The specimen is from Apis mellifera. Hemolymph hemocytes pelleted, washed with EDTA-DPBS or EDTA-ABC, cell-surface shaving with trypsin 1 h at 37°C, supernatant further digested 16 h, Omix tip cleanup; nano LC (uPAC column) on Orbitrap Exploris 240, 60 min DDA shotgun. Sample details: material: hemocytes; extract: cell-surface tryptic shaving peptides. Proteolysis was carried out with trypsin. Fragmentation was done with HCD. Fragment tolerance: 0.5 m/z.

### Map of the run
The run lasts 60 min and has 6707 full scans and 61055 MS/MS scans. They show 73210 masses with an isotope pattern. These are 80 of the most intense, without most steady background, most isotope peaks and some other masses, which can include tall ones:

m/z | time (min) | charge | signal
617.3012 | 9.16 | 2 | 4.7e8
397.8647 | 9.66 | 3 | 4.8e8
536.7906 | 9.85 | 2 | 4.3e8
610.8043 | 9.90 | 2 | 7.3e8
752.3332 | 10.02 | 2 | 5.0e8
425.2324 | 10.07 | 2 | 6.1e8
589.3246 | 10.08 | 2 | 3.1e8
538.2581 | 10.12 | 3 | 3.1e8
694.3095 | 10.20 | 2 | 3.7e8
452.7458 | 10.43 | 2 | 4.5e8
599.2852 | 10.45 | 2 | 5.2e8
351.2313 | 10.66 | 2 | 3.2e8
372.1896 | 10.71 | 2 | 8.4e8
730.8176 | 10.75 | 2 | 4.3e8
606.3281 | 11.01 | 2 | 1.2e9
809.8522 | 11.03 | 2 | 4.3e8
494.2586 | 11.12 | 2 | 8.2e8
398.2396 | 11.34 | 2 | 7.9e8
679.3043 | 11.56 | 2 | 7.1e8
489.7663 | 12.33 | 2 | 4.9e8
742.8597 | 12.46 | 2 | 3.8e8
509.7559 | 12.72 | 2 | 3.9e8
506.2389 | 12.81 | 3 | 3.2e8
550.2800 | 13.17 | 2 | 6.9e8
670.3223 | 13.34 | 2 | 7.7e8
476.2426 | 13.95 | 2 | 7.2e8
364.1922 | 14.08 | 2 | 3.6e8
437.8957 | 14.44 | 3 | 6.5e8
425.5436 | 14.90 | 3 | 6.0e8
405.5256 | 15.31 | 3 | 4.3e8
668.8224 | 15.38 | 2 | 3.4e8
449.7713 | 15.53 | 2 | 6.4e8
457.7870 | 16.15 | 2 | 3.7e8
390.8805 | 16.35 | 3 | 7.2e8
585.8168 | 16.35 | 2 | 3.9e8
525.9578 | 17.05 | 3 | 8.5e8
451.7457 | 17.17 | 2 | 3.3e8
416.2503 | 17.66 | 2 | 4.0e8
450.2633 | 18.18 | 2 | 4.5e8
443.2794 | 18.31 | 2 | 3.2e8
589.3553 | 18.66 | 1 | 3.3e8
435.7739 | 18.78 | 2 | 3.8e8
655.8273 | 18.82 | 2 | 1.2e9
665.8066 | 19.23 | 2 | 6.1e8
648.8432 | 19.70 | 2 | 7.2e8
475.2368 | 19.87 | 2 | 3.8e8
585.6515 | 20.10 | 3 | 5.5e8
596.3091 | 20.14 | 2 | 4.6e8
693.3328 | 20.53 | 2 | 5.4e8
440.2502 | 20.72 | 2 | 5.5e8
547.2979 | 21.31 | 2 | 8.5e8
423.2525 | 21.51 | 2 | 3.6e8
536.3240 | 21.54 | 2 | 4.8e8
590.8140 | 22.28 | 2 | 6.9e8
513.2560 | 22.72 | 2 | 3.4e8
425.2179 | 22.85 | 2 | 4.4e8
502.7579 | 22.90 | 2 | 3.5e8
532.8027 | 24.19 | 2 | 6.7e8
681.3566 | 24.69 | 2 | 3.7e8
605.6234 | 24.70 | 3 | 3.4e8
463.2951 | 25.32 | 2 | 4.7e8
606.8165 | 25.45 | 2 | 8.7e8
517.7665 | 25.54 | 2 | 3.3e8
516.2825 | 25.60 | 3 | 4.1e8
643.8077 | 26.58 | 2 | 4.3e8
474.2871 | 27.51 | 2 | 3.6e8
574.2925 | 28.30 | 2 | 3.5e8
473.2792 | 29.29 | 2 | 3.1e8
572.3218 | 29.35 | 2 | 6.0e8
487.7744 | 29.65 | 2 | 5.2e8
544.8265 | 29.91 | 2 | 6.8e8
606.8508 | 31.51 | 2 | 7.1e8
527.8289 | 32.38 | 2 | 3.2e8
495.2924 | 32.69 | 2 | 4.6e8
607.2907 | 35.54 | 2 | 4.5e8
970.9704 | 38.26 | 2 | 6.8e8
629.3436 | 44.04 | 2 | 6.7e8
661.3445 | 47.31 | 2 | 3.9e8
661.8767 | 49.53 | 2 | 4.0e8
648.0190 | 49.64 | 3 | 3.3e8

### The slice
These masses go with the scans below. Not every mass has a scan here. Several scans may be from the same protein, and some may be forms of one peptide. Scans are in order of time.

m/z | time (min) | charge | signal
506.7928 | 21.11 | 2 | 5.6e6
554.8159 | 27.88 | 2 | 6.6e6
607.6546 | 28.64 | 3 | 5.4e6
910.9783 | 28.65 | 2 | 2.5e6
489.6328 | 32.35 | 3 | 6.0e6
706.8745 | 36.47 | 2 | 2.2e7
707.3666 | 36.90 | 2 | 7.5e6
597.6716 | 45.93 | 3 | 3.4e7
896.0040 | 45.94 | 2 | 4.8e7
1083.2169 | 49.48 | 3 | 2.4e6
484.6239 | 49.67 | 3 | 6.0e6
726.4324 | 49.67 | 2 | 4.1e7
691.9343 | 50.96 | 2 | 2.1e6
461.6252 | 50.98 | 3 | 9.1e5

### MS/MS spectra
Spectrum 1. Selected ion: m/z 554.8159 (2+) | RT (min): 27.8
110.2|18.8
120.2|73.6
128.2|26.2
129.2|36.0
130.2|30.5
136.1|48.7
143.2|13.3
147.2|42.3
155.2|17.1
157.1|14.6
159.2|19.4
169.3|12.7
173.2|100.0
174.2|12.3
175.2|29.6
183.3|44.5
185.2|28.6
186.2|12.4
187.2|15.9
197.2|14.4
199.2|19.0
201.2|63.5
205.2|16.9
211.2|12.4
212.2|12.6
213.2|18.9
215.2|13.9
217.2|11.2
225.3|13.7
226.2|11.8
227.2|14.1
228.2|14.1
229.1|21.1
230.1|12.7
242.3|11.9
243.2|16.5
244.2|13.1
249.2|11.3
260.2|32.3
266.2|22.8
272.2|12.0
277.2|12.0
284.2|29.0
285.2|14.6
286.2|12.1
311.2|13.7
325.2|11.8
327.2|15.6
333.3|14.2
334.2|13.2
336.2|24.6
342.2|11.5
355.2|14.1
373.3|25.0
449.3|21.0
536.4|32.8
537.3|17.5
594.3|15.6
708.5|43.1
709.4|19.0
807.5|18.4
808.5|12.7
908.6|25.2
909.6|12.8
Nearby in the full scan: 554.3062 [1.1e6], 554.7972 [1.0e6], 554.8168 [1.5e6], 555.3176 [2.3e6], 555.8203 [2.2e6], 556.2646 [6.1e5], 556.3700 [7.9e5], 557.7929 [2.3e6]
Ion assignments: 147.2 is y1 | 260.2 is y2 | 373.3 is y3 | 536.4 is y4 | 708.5 is y6 | 807.5 is y7 | 908.6 is y8 | 201.2 is b2 | 129.2 is y1-H2O | 243.2 is y2-NH3 | 284.2 is b3-H2O | 173.2 is a2 | 136.1 is immonium Y | 709.4 is y6 isotope | 909.6 is y8 isotope
Interpretation: VTTVGDYILK
Est. probability: 99%
Protein: (S)-3-amino-2-methylpropionate transaminase (LOC408955, A0A7M7R6J8)

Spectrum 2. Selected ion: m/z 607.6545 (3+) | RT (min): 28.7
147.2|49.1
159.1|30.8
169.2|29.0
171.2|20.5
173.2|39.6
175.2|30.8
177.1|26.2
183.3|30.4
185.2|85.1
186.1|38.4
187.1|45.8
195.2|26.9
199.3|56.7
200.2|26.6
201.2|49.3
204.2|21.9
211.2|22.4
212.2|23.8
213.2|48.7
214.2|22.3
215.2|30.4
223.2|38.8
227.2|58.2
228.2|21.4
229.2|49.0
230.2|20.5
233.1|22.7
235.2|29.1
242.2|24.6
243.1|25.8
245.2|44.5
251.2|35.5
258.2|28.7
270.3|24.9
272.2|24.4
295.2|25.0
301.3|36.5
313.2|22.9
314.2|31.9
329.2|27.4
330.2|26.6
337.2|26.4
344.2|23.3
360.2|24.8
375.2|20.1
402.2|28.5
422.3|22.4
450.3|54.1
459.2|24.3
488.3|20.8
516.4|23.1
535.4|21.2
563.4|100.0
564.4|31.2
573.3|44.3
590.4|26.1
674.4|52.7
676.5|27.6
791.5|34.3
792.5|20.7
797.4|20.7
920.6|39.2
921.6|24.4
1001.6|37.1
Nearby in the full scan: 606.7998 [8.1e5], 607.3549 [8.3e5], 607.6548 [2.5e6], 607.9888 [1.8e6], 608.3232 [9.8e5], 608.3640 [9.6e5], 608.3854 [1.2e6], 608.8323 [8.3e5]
Ion assignments: 147.2 is y1 | 204.2 is y2 | 459.2 is y5 | 516.4 is y6 | 573.3 is y7 | 674.4 is y8 | 195.2 is b2 | 337.2 is b4 | 169.2 is b4^2 | 450.3 is b5 | 563.4 is b6 | 676.5 is b7 | 791.5 is b8 | 920.6 is b9 | 177.1 is b2-H2O | 422.3 is a5 | 535.4 is a6 | 564.4 is b6 isotope | 792.5 is b8 isotope | 921.6 is b9 isotope
Interpretation: HGAALLIDEVQTGGGPTGK
Est. probability: 99%
Protein: (S)-3-amino-2-methylpropionate transaminase (LOC408955, A0A7M7R6J8)

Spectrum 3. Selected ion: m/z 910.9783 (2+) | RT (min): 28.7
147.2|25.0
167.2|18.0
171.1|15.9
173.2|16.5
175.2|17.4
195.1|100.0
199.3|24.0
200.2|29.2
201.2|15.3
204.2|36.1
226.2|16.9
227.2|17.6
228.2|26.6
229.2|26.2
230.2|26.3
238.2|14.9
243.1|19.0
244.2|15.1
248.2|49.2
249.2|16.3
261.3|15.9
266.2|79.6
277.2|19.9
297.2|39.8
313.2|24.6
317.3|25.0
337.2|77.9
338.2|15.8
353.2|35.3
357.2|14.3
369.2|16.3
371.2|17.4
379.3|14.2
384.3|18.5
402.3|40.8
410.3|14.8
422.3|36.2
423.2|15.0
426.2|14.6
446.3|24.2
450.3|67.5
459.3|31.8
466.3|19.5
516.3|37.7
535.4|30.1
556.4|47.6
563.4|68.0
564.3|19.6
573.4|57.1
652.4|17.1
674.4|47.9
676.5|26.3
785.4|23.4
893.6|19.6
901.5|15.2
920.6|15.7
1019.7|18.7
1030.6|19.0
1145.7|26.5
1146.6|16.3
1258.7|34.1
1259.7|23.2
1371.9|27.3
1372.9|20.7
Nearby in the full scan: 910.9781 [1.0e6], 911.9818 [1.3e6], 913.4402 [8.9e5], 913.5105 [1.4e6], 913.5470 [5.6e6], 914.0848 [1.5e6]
Same neutral mass as scan 2, in a different charge state and at about the same time. The peaks in common include that scan's b7, b9, y1, y2, y5, y6, y7 and y8.
Ion assignments: 147.2 is y1 | 204.2 is y2 | 402.3 is y4 | 459.3 is y5 | 516.3 is y6 | 573.4 is y7 | 674.4 is y8 | 901.5 is y10 | 1030.6 is y11 | 1145.7 is y12 | 1258.7 is y13 | 1371.9 is y14 | 195.1 is b2 | 266.2 is b3 | 337.2 is b4 | 450.3 is b5 | 563.4 is b6 | 676.5 is b7 | 920.6 is b9 | 1019.7 is b10 | 384.3 is y4-H2O | 785.4 is y9-NH3 | 248.2 is b3-H2O | 167.2 is a2 | 238.2 is a3 | 422.3 is a5 | 535.4 is a6 | 564.3 is b6 isotope | 1146.6 is y12 isotope | 1259.7 is y13 isotope | 1372.9 is y14 isotope
Interpretation: HGAALLIDEVQTGGGPTGK
Est. probability: 99%
Protein: (S)-3-amino-2-methylpropionate transaminase (LOC408955, A0A7M7R6J8)

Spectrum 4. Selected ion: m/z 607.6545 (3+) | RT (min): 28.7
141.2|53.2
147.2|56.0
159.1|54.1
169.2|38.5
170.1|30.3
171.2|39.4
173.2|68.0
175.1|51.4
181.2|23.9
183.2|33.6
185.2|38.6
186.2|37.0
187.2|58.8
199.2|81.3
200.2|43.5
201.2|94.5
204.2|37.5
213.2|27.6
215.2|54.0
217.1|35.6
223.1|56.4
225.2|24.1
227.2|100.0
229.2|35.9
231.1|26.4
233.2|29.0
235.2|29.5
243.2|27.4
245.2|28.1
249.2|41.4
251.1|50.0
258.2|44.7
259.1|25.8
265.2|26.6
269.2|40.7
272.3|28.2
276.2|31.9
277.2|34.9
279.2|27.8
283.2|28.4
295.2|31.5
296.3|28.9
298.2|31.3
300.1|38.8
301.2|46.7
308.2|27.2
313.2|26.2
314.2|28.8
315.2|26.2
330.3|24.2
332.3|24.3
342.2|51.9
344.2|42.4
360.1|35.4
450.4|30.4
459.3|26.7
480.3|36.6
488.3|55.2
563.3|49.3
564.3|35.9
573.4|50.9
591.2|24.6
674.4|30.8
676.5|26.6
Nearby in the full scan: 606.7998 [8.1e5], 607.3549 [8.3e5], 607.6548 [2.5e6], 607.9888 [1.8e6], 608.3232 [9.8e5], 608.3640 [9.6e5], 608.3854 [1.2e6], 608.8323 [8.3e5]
Same precursor as scan 2 and at about the same time. Shared peaks include that scan's b5, b6, b7, y1, y2, y5, y7 and y8.
Ion assignments: 147.2 is y1 | 204.2 is y2 | 459.3 is y5 | 573.4 is y7 | 674.4 is y8 | 450.4 is b5 | 563.3 is b6 | 676.5 is b7
Interpretation: HGAALLIDEVQTGGGPTGK
Est. probability: 99%
Protein: (S)-3-amino-2-methylpropionate transaminase (LOC408955, A0A7M7R6J8)

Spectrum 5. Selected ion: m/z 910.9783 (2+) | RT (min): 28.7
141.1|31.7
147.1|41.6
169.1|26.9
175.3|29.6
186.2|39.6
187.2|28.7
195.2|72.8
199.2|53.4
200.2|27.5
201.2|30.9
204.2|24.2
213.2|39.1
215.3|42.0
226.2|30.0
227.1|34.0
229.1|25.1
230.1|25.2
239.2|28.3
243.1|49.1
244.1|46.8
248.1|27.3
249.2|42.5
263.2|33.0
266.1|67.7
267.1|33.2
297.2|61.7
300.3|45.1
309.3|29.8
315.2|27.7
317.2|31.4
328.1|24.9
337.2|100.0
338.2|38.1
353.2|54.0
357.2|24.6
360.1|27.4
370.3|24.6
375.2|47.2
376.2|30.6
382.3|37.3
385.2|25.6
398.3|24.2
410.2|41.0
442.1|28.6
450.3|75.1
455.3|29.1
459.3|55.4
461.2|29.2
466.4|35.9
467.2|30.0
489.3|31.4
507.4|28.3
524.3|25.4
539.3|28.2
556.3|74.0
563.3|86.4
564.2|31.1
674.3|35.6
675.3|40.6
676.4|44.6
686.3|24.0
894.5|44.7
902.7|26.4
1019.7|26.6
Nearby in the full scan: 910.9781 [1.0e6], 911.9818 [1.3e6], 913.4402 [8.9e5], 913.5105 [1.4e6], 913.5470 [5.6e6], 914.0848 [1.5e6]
The same precursor as scan 3 and at about the same time. The peaks in common include scan 3's b5, b6, b7, b10, y1, y2, y5 and y8.
Ion assignments: 147.1 is y1 | 204.2 is y2 | 459.3 is y5 | 674.3 is y8 | 686.3 is y14^2 | 195.2 is b2 | 266.1 is b3 | 337.2 is b4 | 450.3 is b5 | 563.3 is b6 | 676.4 is b7 | 1019.7 is b10 | 385.2 is y4-NH3 | 248.1 is b3-H2O | 564.2 is b6 isotope
Interpretation: HGAALLIDEVQTGGGPTGK
Est. probability: 99%
Protein: (S)-3-amino-2-methylpropionate transaminase (LOC408955, A0A7M7R6J8)

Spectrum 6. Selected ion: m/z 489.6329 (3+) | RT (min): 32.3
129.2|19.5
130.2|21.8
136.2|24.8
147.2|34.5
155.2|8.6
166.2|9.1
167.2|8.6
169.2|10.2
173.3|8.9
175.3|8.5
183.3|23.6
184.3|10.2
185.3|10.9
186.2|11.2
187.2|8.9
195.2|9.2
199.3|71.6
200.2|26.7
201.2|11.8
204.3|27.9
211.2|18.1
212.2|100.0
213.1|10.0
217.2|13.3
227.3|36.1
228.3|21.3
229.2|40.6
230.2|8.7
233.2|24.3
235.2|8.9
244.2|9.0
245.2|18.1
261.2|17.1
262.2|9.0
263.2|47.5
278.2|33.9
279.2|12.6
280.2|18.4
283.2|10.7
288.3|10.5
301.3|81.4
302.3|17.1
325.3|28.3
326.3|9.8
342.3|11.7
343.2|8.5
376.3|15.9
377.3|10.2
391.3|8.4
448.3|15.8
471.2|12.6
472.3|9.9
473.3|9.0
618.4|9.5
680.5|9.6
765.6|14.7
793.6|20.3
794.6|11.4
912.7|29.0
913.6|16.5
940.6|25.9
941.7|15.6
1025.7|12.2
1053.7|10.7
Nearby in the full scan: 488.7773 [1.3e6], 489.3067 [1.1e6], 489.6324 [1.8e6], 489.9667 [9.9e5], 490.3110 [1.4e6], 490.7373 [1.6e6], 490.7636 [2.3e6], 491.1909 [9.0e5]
Ion assignments: 147.2 is y1 | 204.3 is y2 | 301.3 is y3 | 448.3 is y4 | 618.4 is y6 | 227.3 is b2 | 129.2 is y1-H2O | 130.2 is y1-NH3 | 186.2 is y2-H2O | 283.2 is y3-H2O | 280.2 is b3-H2O | 199.3 is a2
Interpretation: IIANRPALGIFPGK
Est. probability: 90%
Protein: (S)-3-amino-2-methylpropionate transaminase (LOC408955, A0A7M7R6J8)

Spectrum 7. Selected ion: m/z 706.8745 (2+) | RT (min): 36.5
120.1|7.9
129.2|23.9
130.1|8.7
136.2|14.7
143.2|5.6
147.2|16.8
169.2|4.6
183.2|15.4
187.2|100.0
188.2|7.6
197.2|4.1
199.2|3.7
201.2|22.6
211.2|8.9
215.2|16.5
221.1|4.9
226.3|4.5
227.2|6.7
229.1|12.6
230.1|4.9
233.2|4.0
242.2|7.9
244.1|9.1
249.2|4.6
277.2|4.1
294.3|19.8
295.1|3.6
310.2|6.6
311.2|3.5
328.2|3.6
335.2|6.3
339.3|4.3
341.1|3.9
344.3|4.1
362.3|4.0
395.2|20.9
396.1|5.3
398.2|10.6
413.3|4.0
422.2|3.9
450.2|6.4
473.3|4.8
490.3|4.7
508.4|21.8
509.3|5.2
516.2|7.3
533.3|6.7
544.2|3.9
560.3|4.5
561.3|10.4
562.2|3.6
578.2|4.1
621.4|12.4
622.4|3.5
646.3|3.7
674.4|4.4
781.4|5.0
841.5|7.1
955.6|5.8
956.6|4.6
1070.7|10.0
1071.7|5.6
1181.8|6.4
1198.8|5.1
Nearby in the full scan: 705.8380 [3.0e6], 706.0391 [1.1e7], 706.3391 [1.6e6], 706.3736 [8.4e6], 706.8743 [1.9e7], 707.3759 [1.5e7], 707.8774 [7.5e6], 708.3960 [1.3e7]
Ion assignments: 147.2 is y1 | 294.3 is y2 | 395.2 is y3 | 508.4 is y4 | 621.4 is y5 | 841.5 is y7 | 955.6 is y8 | 1070.7 is y9 | 1198.8 is y10 | 215.2 is b2 | 129.2 is y1-H2O | 277.2 is y2-NH3 | 490.3 is y4-H2O | 197.2 is b2-H2O | 187.2 is a2 | 544.2 is a5 | 120.1 is immonium F | 136.2 is immonium Y | 396.1 is y3 isotope | 509.3 is y4 isotope | 622.4 is y5 isotope | 1071.7 is y9 isotope
Interpretation: TLQDNGYILTFK
Est. probability: 99%
Protein: Dolichyl-diphosphooligosaccharide--protein glycosyltransferase 48 kDa subunit (552051, A0A7M7IM62)

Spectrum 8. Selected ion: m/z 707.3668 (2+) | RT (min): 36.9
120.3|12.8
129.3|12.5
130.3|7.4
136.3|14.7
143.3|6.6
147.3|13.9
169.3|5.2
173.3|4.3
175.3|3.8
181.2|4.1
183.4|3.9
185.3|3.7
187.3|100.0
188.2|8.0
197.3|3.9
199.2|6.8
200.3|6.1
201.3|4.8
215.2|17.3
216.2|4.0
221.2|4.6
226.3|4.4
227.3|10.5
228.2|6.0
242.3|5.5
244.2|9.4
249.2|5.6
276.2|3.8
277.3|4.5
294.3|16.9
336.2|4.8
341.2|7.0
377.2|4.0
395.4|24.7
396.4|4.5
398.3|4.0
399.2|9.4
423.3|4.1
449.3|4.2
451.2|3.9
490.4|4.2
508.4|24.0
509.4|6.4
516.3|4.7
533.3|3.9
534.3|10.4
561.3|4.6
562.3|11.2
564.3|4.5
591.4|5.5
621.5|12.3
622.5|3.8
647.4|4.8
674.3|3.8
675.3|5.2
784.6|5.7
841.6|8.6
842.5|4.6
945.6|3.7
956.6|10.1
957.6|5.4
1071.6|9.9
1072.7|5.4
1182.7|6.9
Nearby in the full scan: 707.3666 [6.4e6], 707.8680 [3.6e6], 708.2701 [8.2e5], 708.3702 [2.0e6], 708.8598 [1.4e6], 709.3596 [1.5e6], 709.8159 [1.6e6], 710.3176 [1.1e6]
Against scan 7, this peptide measures about 0.98 Da heavier. Recurring here: that scan's b2, y1, y2, y3, y4, y5 and y7.
Ion assignments: 147.3 is y1 | 294.3 is y2 | 395.4 is y3 | 508.4 is y4 | 621.5 is y5 | 784.6 is y6 | 841.6 is y7 | 956.6 is y8 | 1071.6 is y9 | 215.2 is b2 | 276.2 is y2-H2O | 277.3 is y2-NH3 | 377.2 is y3-H2O | 490.4 is y4-H2O | 1182.7 is y10-NH3 | 197.3 is b2-H2O | 187.3 is a2 | 120.3 is immonium F | 136.3 is immonium Y | 396.4 is y3 isotope | 509.4 is y4 isotope | 622.5 is y5 isotope | 842.5 is y7 isotope | 957.6 is y8 isotope | 1072.7 is y9 isotope
Interpretation: TLQDN[Deamidated]GYILTFK
Est. probability: 95%
Protein: Dolichyl-diphosphooligosaccharide--protein glycosyltransferase 48 kDa subunit (552051, A0A7M7IM62)

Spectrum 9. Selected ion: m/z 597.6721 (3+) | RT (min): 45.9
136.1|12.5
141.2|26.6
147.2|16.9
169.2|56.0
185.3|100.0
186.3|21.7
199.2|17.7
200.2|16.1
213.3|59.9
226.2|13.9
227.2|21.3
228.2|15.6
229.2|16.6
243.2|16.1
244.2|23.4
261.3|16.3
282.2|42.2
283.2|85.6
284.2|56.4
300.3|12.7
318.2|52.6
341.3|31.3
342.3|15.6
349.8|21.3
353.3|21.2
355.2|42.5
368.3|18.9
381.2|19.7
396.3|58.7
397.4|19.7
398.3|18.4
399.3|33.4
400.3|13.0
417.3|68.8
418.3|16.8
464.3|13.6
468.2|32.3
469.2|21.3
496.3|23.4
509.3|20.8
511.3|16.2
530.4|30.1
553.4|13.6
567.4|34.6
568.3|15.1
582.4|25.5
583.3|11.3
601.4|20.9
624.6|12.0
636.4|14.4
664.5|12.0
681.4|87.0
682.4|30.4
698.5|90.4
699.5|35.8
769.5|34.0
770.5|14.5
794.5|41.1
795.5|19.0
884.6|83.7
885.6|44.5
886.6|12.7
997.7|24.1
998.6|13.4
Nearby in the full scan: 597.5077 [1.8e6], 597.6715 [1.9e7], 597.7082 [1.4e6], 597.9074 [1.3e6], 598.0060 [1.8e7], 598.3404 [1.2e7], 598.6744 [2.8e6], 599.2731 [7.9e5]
Ion assignments: 147.2 is y1 | 261.3 is y2 | 318.2 is y3 | 417.3 is y4 | 530.4 is y5 | 601.4 is y6 | 698.5 is y7 | 349.8 is y7^2 | 769.5 is y8 | 884.6 is y9 | 997.7 is y10 | 213.3 is b2 | 399.3 is b4 | 496.3 is b5 | 567.4 is b6 | 681.4 is b7 | 794.5 is b8 | 243.2 is y2-H2O | 244.2 is y2-NH3 | 300.3 is y3-H2O | 381.2 is b4-H2O | 185.3 is a2 | 418.3 is y4 isotope | 568.3 is b6 isotope | 682.4 is b7 isotope | 699.5 is y7 isotope | 770.5 is y8 isotope | 795.5 is b8 isotope | 885.6 is y9 isotope | 998.6 is y10 isotope
Interpretation: IVADPANLIDAPAIVGNK
Est. probability: 99%
Protein: Dolichyl-diphosphooligosaccharide--protein glycosyltransferase 48 kDa subunit (552051, A0A7M7IM62)

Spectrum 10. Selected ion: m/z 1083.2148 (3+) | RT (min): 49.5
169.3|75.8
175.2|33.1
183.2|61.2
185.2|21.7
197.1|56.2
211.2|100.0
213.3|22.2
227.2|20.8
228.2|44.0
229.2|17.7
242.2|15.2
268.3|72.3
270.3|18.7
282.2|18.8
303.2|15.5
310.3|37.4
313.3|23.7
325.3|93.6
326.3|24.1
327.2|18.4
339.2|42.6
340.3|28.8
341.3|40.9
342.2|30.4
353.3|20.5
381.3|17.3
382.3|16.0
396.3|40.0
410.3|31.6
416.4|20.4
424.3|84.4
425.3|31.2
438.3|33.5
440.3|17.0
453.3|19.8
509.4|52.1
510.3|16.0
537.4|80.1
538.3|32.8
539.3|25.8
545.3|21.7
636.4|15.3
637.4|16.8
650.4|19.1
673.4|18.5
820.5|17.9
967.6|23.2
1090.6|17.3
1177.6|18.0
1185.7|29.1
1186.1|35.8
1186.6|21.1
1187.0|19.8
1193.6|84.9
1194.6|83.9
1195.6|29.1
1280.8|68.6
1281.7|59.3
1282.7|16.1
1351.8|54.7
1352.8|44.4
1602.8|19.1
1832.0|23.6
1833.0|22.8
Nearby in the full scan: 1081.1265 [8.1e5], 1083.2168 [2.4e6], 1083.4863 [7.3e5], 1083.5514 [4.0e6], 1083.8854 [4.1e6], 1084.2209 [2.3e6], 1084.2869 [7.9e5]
Ion assignments: 175.2 is y1 | 303.2 is y2 | 416.4 is y3 | 545.3 is y4 | 673.4 is y5 | 820.5 is y6 | 967.6 is y7 | 1193.6 is y9 | 1280.8 is y10 | 1351.8 is y11 | 1602.8 is y13 | 1832.0 is y16 | 1185.7 is y21^2 | 211.2 is b2 | 310.3 is b3 | 381.3 is b4 | 438.3 is b5 | 537.4 is b6 | 650.4 is b7 | 183.2 is a2 | 282.2 is a3 | 353.3 is a4 | 509.4 is a6 | 538.3 is b6 isotope | 1281.7 is y10 isotope | 1352.8 is y11 isotope | 1833.0 is y16 isotope
Interpretation: IPVAGVIVEPIQAEGGDNHASPEFFQELQR
Est. probability: 99%
Protein: (S)-3-amino-2-methylpropionate transaminase (LOC408955, A0A7M7R6J8)

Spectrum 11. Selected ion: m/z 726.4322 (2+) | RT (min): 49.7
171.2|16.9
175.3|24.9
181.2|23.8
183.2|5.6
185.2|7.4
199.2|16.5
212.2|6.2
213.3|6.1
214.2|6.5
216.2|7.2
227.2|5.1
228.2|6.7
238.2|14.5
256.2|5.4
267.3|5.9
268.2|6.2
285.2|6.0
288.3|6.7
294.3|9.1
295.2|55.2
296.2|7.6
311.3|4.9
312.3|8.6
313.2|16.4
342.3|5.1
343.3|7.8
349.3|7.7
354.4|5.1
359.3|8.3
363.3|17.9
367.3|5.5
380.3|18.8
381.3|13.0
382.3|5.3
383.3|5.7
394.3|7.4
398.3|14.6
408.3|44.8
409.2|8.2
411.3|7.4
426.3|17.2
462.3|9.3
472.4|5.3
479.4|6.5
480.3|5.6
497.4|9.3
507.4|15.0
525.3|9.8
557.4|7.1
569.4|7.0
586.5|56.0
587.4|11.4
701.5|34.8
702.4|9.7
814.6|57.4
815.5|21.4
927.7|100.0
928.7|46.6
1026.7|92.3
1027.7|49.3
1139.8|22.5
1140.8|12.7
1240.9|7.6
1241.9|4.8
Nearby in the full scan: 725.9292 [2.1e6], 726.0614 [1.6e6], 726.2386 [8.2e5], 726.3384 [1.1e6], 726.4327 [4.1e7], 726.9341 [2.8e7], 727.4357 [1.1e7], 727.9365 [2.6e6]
Ion assignments: 175.3 is y1 | 288.3 is y2 | 359.3 is y3 | 472.4 is y4 | 586.5 is y5 | 701.5 is y6 | 814.6 is y7 | 927.7 is y8 | 1026.7 is y9 | 1139.8 is y10 | 1240.9 is y11 | 212.2 is b3 | 313.2 is b4 | 426.3 is b5 | 525.3 is b6 | 342.3 is y3-NH3 | 569.4 is y5-NH3 | 295.2 is b4-H2O | 408.3 is b5-H2O | 507.4 is b6-H2O | 285.2 is a4 | 398.3 is a5 | 497.4 is a6 | 409.2 is b5-H2O isotope | 587.4 is y5 isotope | 702.4 is y6 isotope | 815.5 is y7 isotope | 928.7 is y8 isotope | 1027.7 is y9 isotope | 1140.8 is y10 isotope | 1241.9 is y11 isotope
Interpretation: GGPTLVLLDNLAIR
Est. probability: 99%
Protein: Dolichyl-diphosphooligosaccharide--protein glycosyltransferase 48 kDa subunit (552051, A0A7M7IM62)

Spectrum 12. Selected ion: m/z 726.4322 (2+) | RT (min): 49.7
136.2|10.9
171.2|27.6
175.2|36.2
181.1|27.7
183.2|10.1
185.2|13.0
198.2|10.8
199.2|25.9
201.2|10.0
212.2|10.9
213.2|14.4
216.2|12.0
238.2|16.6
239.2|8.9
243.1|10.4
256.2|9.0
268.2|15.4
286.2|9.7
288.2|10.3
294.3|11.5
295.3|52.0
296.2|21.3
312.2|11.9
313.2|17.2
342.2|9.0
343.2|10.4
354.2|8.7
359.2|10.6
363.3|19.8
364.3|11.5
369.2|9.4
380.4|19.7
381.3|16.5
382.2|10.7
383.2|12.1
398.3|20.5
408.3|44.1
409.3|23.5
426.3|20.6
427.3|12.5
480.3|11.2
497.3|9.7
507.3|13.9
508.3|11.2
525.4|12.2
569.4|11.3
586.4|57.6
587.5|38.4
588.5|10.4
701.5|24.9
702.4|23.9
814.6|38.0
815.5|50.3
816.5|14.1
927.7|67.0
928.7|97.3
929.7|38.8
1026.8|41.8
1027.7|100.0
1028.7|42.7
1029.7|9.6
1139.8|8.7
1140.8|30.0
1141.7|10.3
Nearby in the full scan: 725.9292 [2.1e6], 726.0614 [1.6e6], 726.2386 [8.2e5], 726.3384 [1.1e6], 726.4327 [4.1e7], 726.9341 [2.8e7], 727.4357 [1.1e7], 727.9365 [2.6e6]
The same precursor as scan 11 and at about the same time. Shared peaks include that scan's y2, y3, y5, y6, y7, y8, y9 and y10.
Ion assignments: 175.2 is y1 | 288.2 is y2 | 359.2 is y3 | 586.4 is y5 | 701.5 is y6 | 814.6 is y7 | 927.7 is y8 | 1026.8 is y9 | 1139.8 is y10 | 212.2 is b3 | 313.2 is b4 | 426.3 is b5 | 525.4 is b6 | 295.3 is b4-H2O | 408.3 is b5-H2O | 507.3 is b6-H2O | 398.3 is a5 | 497.3 is a6
Interpretation: GGPTLVLLDNLAIR
Est. probability: 99%
Protein: Dolichyl-diphosphooligosaccharide--protein glycosyltransferase 48 kDa subunit (552051, A0A7M7IM62)

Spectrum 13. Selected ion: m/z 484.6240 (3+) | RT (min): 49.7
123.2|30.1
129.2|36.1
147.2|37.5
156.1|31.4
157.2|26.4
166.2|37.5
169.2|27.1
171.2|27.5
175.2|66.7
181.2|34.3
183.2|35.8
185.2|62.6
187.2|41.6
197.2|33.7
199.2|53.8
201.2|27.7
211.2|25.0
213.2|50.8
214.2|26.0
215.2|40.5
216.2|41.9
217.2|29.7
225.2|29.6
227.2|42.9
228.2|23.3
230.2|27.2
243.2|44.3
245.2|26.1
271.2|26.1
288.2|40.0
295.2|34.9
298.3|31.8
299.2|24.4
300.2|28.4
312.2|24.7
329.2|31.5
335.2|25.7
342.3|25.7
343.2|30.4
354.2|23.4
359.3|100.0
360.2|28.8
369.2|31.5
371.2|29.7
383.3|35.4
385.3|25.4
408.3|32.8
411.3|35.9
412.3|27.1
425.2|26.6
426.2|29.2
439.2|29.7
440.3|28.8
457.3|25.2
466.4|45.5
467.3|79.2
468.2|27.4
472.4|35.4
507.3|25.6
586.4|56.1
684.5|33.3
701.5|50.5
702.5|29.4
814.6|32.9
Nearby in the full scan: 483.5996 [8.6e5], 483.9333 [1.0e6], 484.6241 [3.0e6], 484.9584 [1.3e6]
Same neutral mass as scan 11, at another charge and at about the same time. The peaks in common include scan 11's b5, y1, y2, y3, y4, y5, y6 and y7.
Ion assignments: 175.2 is y1 | 288.2 is y2 | 359.3 is y3 | 472.4 is y4 | 586.4 is y5 | 701.5 is y6 | 814.6 is y7 | 426.2 is b5 | 271.2 is y2-NH3 | 342.3 is y3-NH3 | 295.2 is b4-H2O | 507.3 is b6-H2O | 360.2 is y3 isotope | 702.5 is y6 isotope
Interpretation: GGPTLVLLDNLAIR
Est. probability: 99%
Protein: Dolichyl-diphosphooligosaccharide--protein glycosyltransferase 48 kDa subunit (552051, A0A7M7IM62)

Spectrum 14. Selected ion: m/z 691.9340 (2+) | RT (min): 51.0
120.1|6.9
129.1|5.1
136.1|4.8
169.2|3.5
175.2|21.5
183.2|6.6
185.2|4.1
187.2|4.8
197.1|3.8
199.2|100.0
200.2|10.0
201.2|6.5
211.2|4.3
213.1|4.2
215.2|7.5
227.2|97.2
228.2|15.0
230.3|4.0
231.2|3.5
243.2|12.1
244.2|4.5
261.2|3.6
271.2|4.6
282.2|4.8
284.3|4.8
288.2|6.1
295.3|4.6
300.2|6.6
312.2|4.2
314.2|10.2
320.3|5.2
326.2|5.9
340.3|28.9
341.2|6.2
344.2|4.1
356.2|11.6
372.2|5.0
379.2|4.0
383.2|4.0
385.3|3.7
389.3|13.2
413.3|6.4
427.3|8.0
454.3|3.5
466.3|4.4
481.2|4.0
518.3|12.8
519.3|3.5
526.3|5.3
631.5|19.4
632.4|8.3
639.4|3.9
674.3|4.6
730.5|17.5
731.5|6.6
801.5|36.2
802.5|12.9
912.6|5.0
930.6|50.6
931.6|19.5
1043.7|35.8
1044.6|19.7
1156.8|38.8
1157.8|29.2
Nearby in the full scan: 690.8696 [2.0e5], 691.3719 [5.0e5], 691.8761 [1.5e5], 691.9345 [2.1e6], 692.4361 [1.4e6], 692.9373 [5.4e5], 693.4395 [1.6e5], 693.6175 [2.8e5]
Ion assignments: 175.2 is y1 | 288.2 is y2 | 389.3 is y3 | 518.3 is y4 | 631.5 is y5 | 730.5 is y6 | 801.5 is y7 | 930.6 is y8 | 1043.7 is y9 | 1156.8 is y10 | 227.2 is b2 | 340.3 is b3 | 271.2 is y2-NH3 | 372.2 is y3-NH3 | 912.6 is y8-H2O | 199.2 is a2 | 312.2 is a3 | 519.3 is y4 isotope | 632.4 is y5 isotope | 731.5 is y6 isotope | 802.5 is y7 isotope | 931.6 is y8 isotope | 1044.6 is y9 isotope | 1157.8 is y10 isotope
Interpretation: IILLEAVLETIR
Est. probability: 99%
Protein: (S)-3-amino-2-methylpropionate transaminase (LOC408955, A0A7M7R6J8)

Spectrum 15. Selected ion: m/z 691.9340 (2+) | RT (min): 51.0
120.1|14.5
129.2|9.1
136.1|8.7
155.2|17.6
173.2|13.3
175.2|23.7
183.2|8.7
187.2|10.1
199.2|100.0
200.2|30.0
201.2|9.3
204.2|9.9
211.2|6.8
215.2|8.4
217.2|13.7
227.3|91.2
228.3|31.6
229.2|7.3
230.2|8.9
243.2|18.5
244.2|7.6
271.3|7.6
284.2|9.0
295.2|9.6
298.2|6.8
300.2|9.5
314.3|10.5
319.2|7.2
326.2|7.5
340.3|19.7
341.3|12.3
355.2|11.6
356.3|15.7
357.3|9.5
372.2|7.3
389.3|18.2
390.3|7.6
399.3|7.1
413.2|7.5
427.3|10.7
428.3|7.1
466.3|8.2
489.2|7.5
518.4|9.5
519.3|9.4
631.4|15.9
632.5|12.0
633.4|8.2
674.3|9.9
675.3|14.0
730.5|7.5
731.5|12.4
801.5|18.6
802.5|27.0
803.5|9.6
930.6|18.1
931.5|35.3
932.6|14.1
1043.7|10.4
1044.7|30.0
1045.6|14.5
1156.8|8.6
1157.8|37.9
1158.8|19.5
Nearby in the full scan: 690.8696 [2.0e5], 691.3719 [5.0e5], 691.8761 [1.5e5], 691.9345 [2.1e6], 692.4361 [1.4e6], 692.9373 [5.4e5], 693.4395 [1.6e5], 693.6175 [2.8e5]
The same precursor as scan 14 and at about the same time. The peaks in common include scan 14's y3, y4, y5, y6, y7, y8, y9 and y10.
Ion assignments: 175.2 is y1 | 389.3 is y3 | 518.4 is y4 | 631.4 is y5 | 730.5 is y6 | 801.5 is y7 | 930.6 is y8 | 1043.7 is y9 | 1156.8 is y10 | 227.3 is b2 | 340.3 is b3 | 271.3 is y2-NH3 | 372.2 is y3-NH3 | 199.2 is a2
Interpretation: IILLEAVLETIR
Est. probability: 99%
Protein: (S)-3-amino-2-methylpropionate transaminase (LOC408955, A0A7M7R6J8)

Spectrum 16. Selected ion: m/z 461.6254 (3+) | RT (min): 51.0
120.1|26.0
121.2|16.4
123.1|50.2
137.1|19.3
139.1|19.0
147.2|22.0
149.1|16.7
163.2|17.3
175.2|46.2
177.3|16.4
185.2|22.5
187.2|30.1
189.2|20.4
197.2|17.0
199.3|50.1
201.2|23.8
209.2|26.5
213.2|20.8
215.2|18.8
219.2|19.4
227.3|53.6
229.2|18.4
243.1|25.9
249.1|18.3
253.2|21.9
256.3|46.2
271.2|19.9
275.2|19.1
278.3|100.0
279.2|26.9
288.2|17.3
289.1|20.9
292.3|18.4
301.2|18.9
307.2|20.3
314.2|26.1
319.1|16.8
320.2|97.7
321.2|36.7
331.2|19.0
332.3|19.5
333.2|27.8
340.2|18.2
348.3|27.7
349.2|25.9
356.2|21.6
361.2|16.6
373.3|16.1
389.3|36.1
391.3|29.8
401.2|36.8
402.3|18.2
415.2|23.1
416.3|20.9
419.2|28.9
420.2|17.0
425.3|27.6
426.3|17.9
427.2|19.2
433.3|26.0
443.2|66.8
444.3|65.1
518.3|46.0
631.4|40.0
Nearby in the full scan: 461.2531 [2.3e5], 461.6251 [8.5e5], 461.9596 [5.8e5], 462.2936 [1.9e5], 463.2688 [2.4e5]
Same neutral mass as scan 14, in a different charge state and at about the same time. Shared peaks include that scan's b2, b3, y1, y2, y3, y4 and y5.
Ion assignments: 175.2 is y1 | 288.2 is y2 | 389.3 is y3 | 518.3 is y4 | 631.4 is y5 | 401.2 is y7^2 | 227.3 is b2 | 340.2 is b3 | 271.2 is y2-NH3 | 199.3 is a2
Interpretation: IILLEAVLETIR
Est. probability: 99%
Protein: (S)-3-amino-2-methylpropionate transaminase (LOC408955, A0A7M7R6J8)

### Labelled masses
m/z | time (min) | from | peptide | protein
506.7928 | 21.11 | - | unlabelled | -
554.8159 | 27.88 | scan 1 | VTTVGDYILK | (S)-3-amino-2-methylpropionate transaminase (A0A7M7R6J8)
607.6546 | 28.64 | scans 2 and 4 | HGAALLIDEVQTGGGPTGK | (S)-3-amino-2-methylpropionate transaminase (A0A7M7R6J8)
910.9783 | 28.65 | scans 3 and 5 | HGAALLIDEVQTGGGPTGK | (S)-3-amino-2-methylpropionate transaminase (A0A7M7R6J8)
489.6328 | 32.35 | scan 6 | IIANRPALGIFPGK | (S)-3-amino-2-methylpropionate transaminase (A0A7M7R6J8)
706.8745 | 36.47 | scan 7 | TLQDNGYILTFK | Dolichyl-diphosphooligosaccharide--protein glycosyltransferase 48 kDa subunit (A0A7M7IM62)
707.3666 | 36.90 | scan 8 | TLQDN[Deamidated]GYILTFK | Dolichyl-diphosphooligosaccharide--protein glycosyltransferase 48 kDa subunit (A0A7M7IM62)
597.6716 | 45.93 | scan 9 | IVADPANLIDAPAIVGNK | Dolichyl-diphosphooligosaccharide--protein glycosyltransferase 48 kDa subunit (A0A7M7IM62)
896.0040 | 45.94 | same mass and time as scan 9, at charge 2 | IVADPANLIDAPAIVGNK | Dolichyl-diphosphooligosaccharide--protein glycosyltransferase 48 kDa subunit (A0A7M7IM62)
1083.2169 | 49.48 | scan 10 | IPVAGVIVEPIQAEGGDNHASPEFFQELQR | (S)-3-amino-2-methylpropionate transaminase (A0A7M7R6J8)
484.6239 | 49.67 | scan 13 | GGPTLVLLDNLAIR | Dolichyl-diphosphooligosaccharide--protein glycosyltransferase 48 kDa subunit (A0A7M7IM62)
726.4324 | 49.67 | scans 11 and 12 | GGPTLVLLDNLAIR | Dolichyl-diphosphooligosaccharide--protein glycosyltransferase 48 kDa subunit (A0A7M7IM62)
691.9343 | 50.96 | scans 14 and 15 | IILLEAVLETIR | (S)-3-amino-2-methylpropionate transaminase (A0A7M7R6J8)
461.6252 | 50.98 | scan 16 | IILLEAVLETIR | (S)-3-amino-2-methylpropionate transaminase (A0A7M7R6J8)

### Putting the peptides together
- Scans 1, 2, 3, 4, 5, 6, 10, 14, 15 and 16: 5 peptides of (S)-3-amino-2-methylpropionate transaminase (LOC408955, A0A7M7R6J8). These scans cover residues 123-136, 287-316, 321-339, 391-402 and 410-419 of its 501 residues.
- Scans 7, 8, 9, 11, 12 and 13: 3 peptides of Dolichyl-diphosphooligosaccharide--protein glycosyltransferase 48 kDa subunit (552051, A0A7M7IM62). These scans cover residues 20-33, 42-53 and 149-166 of its 434 residues.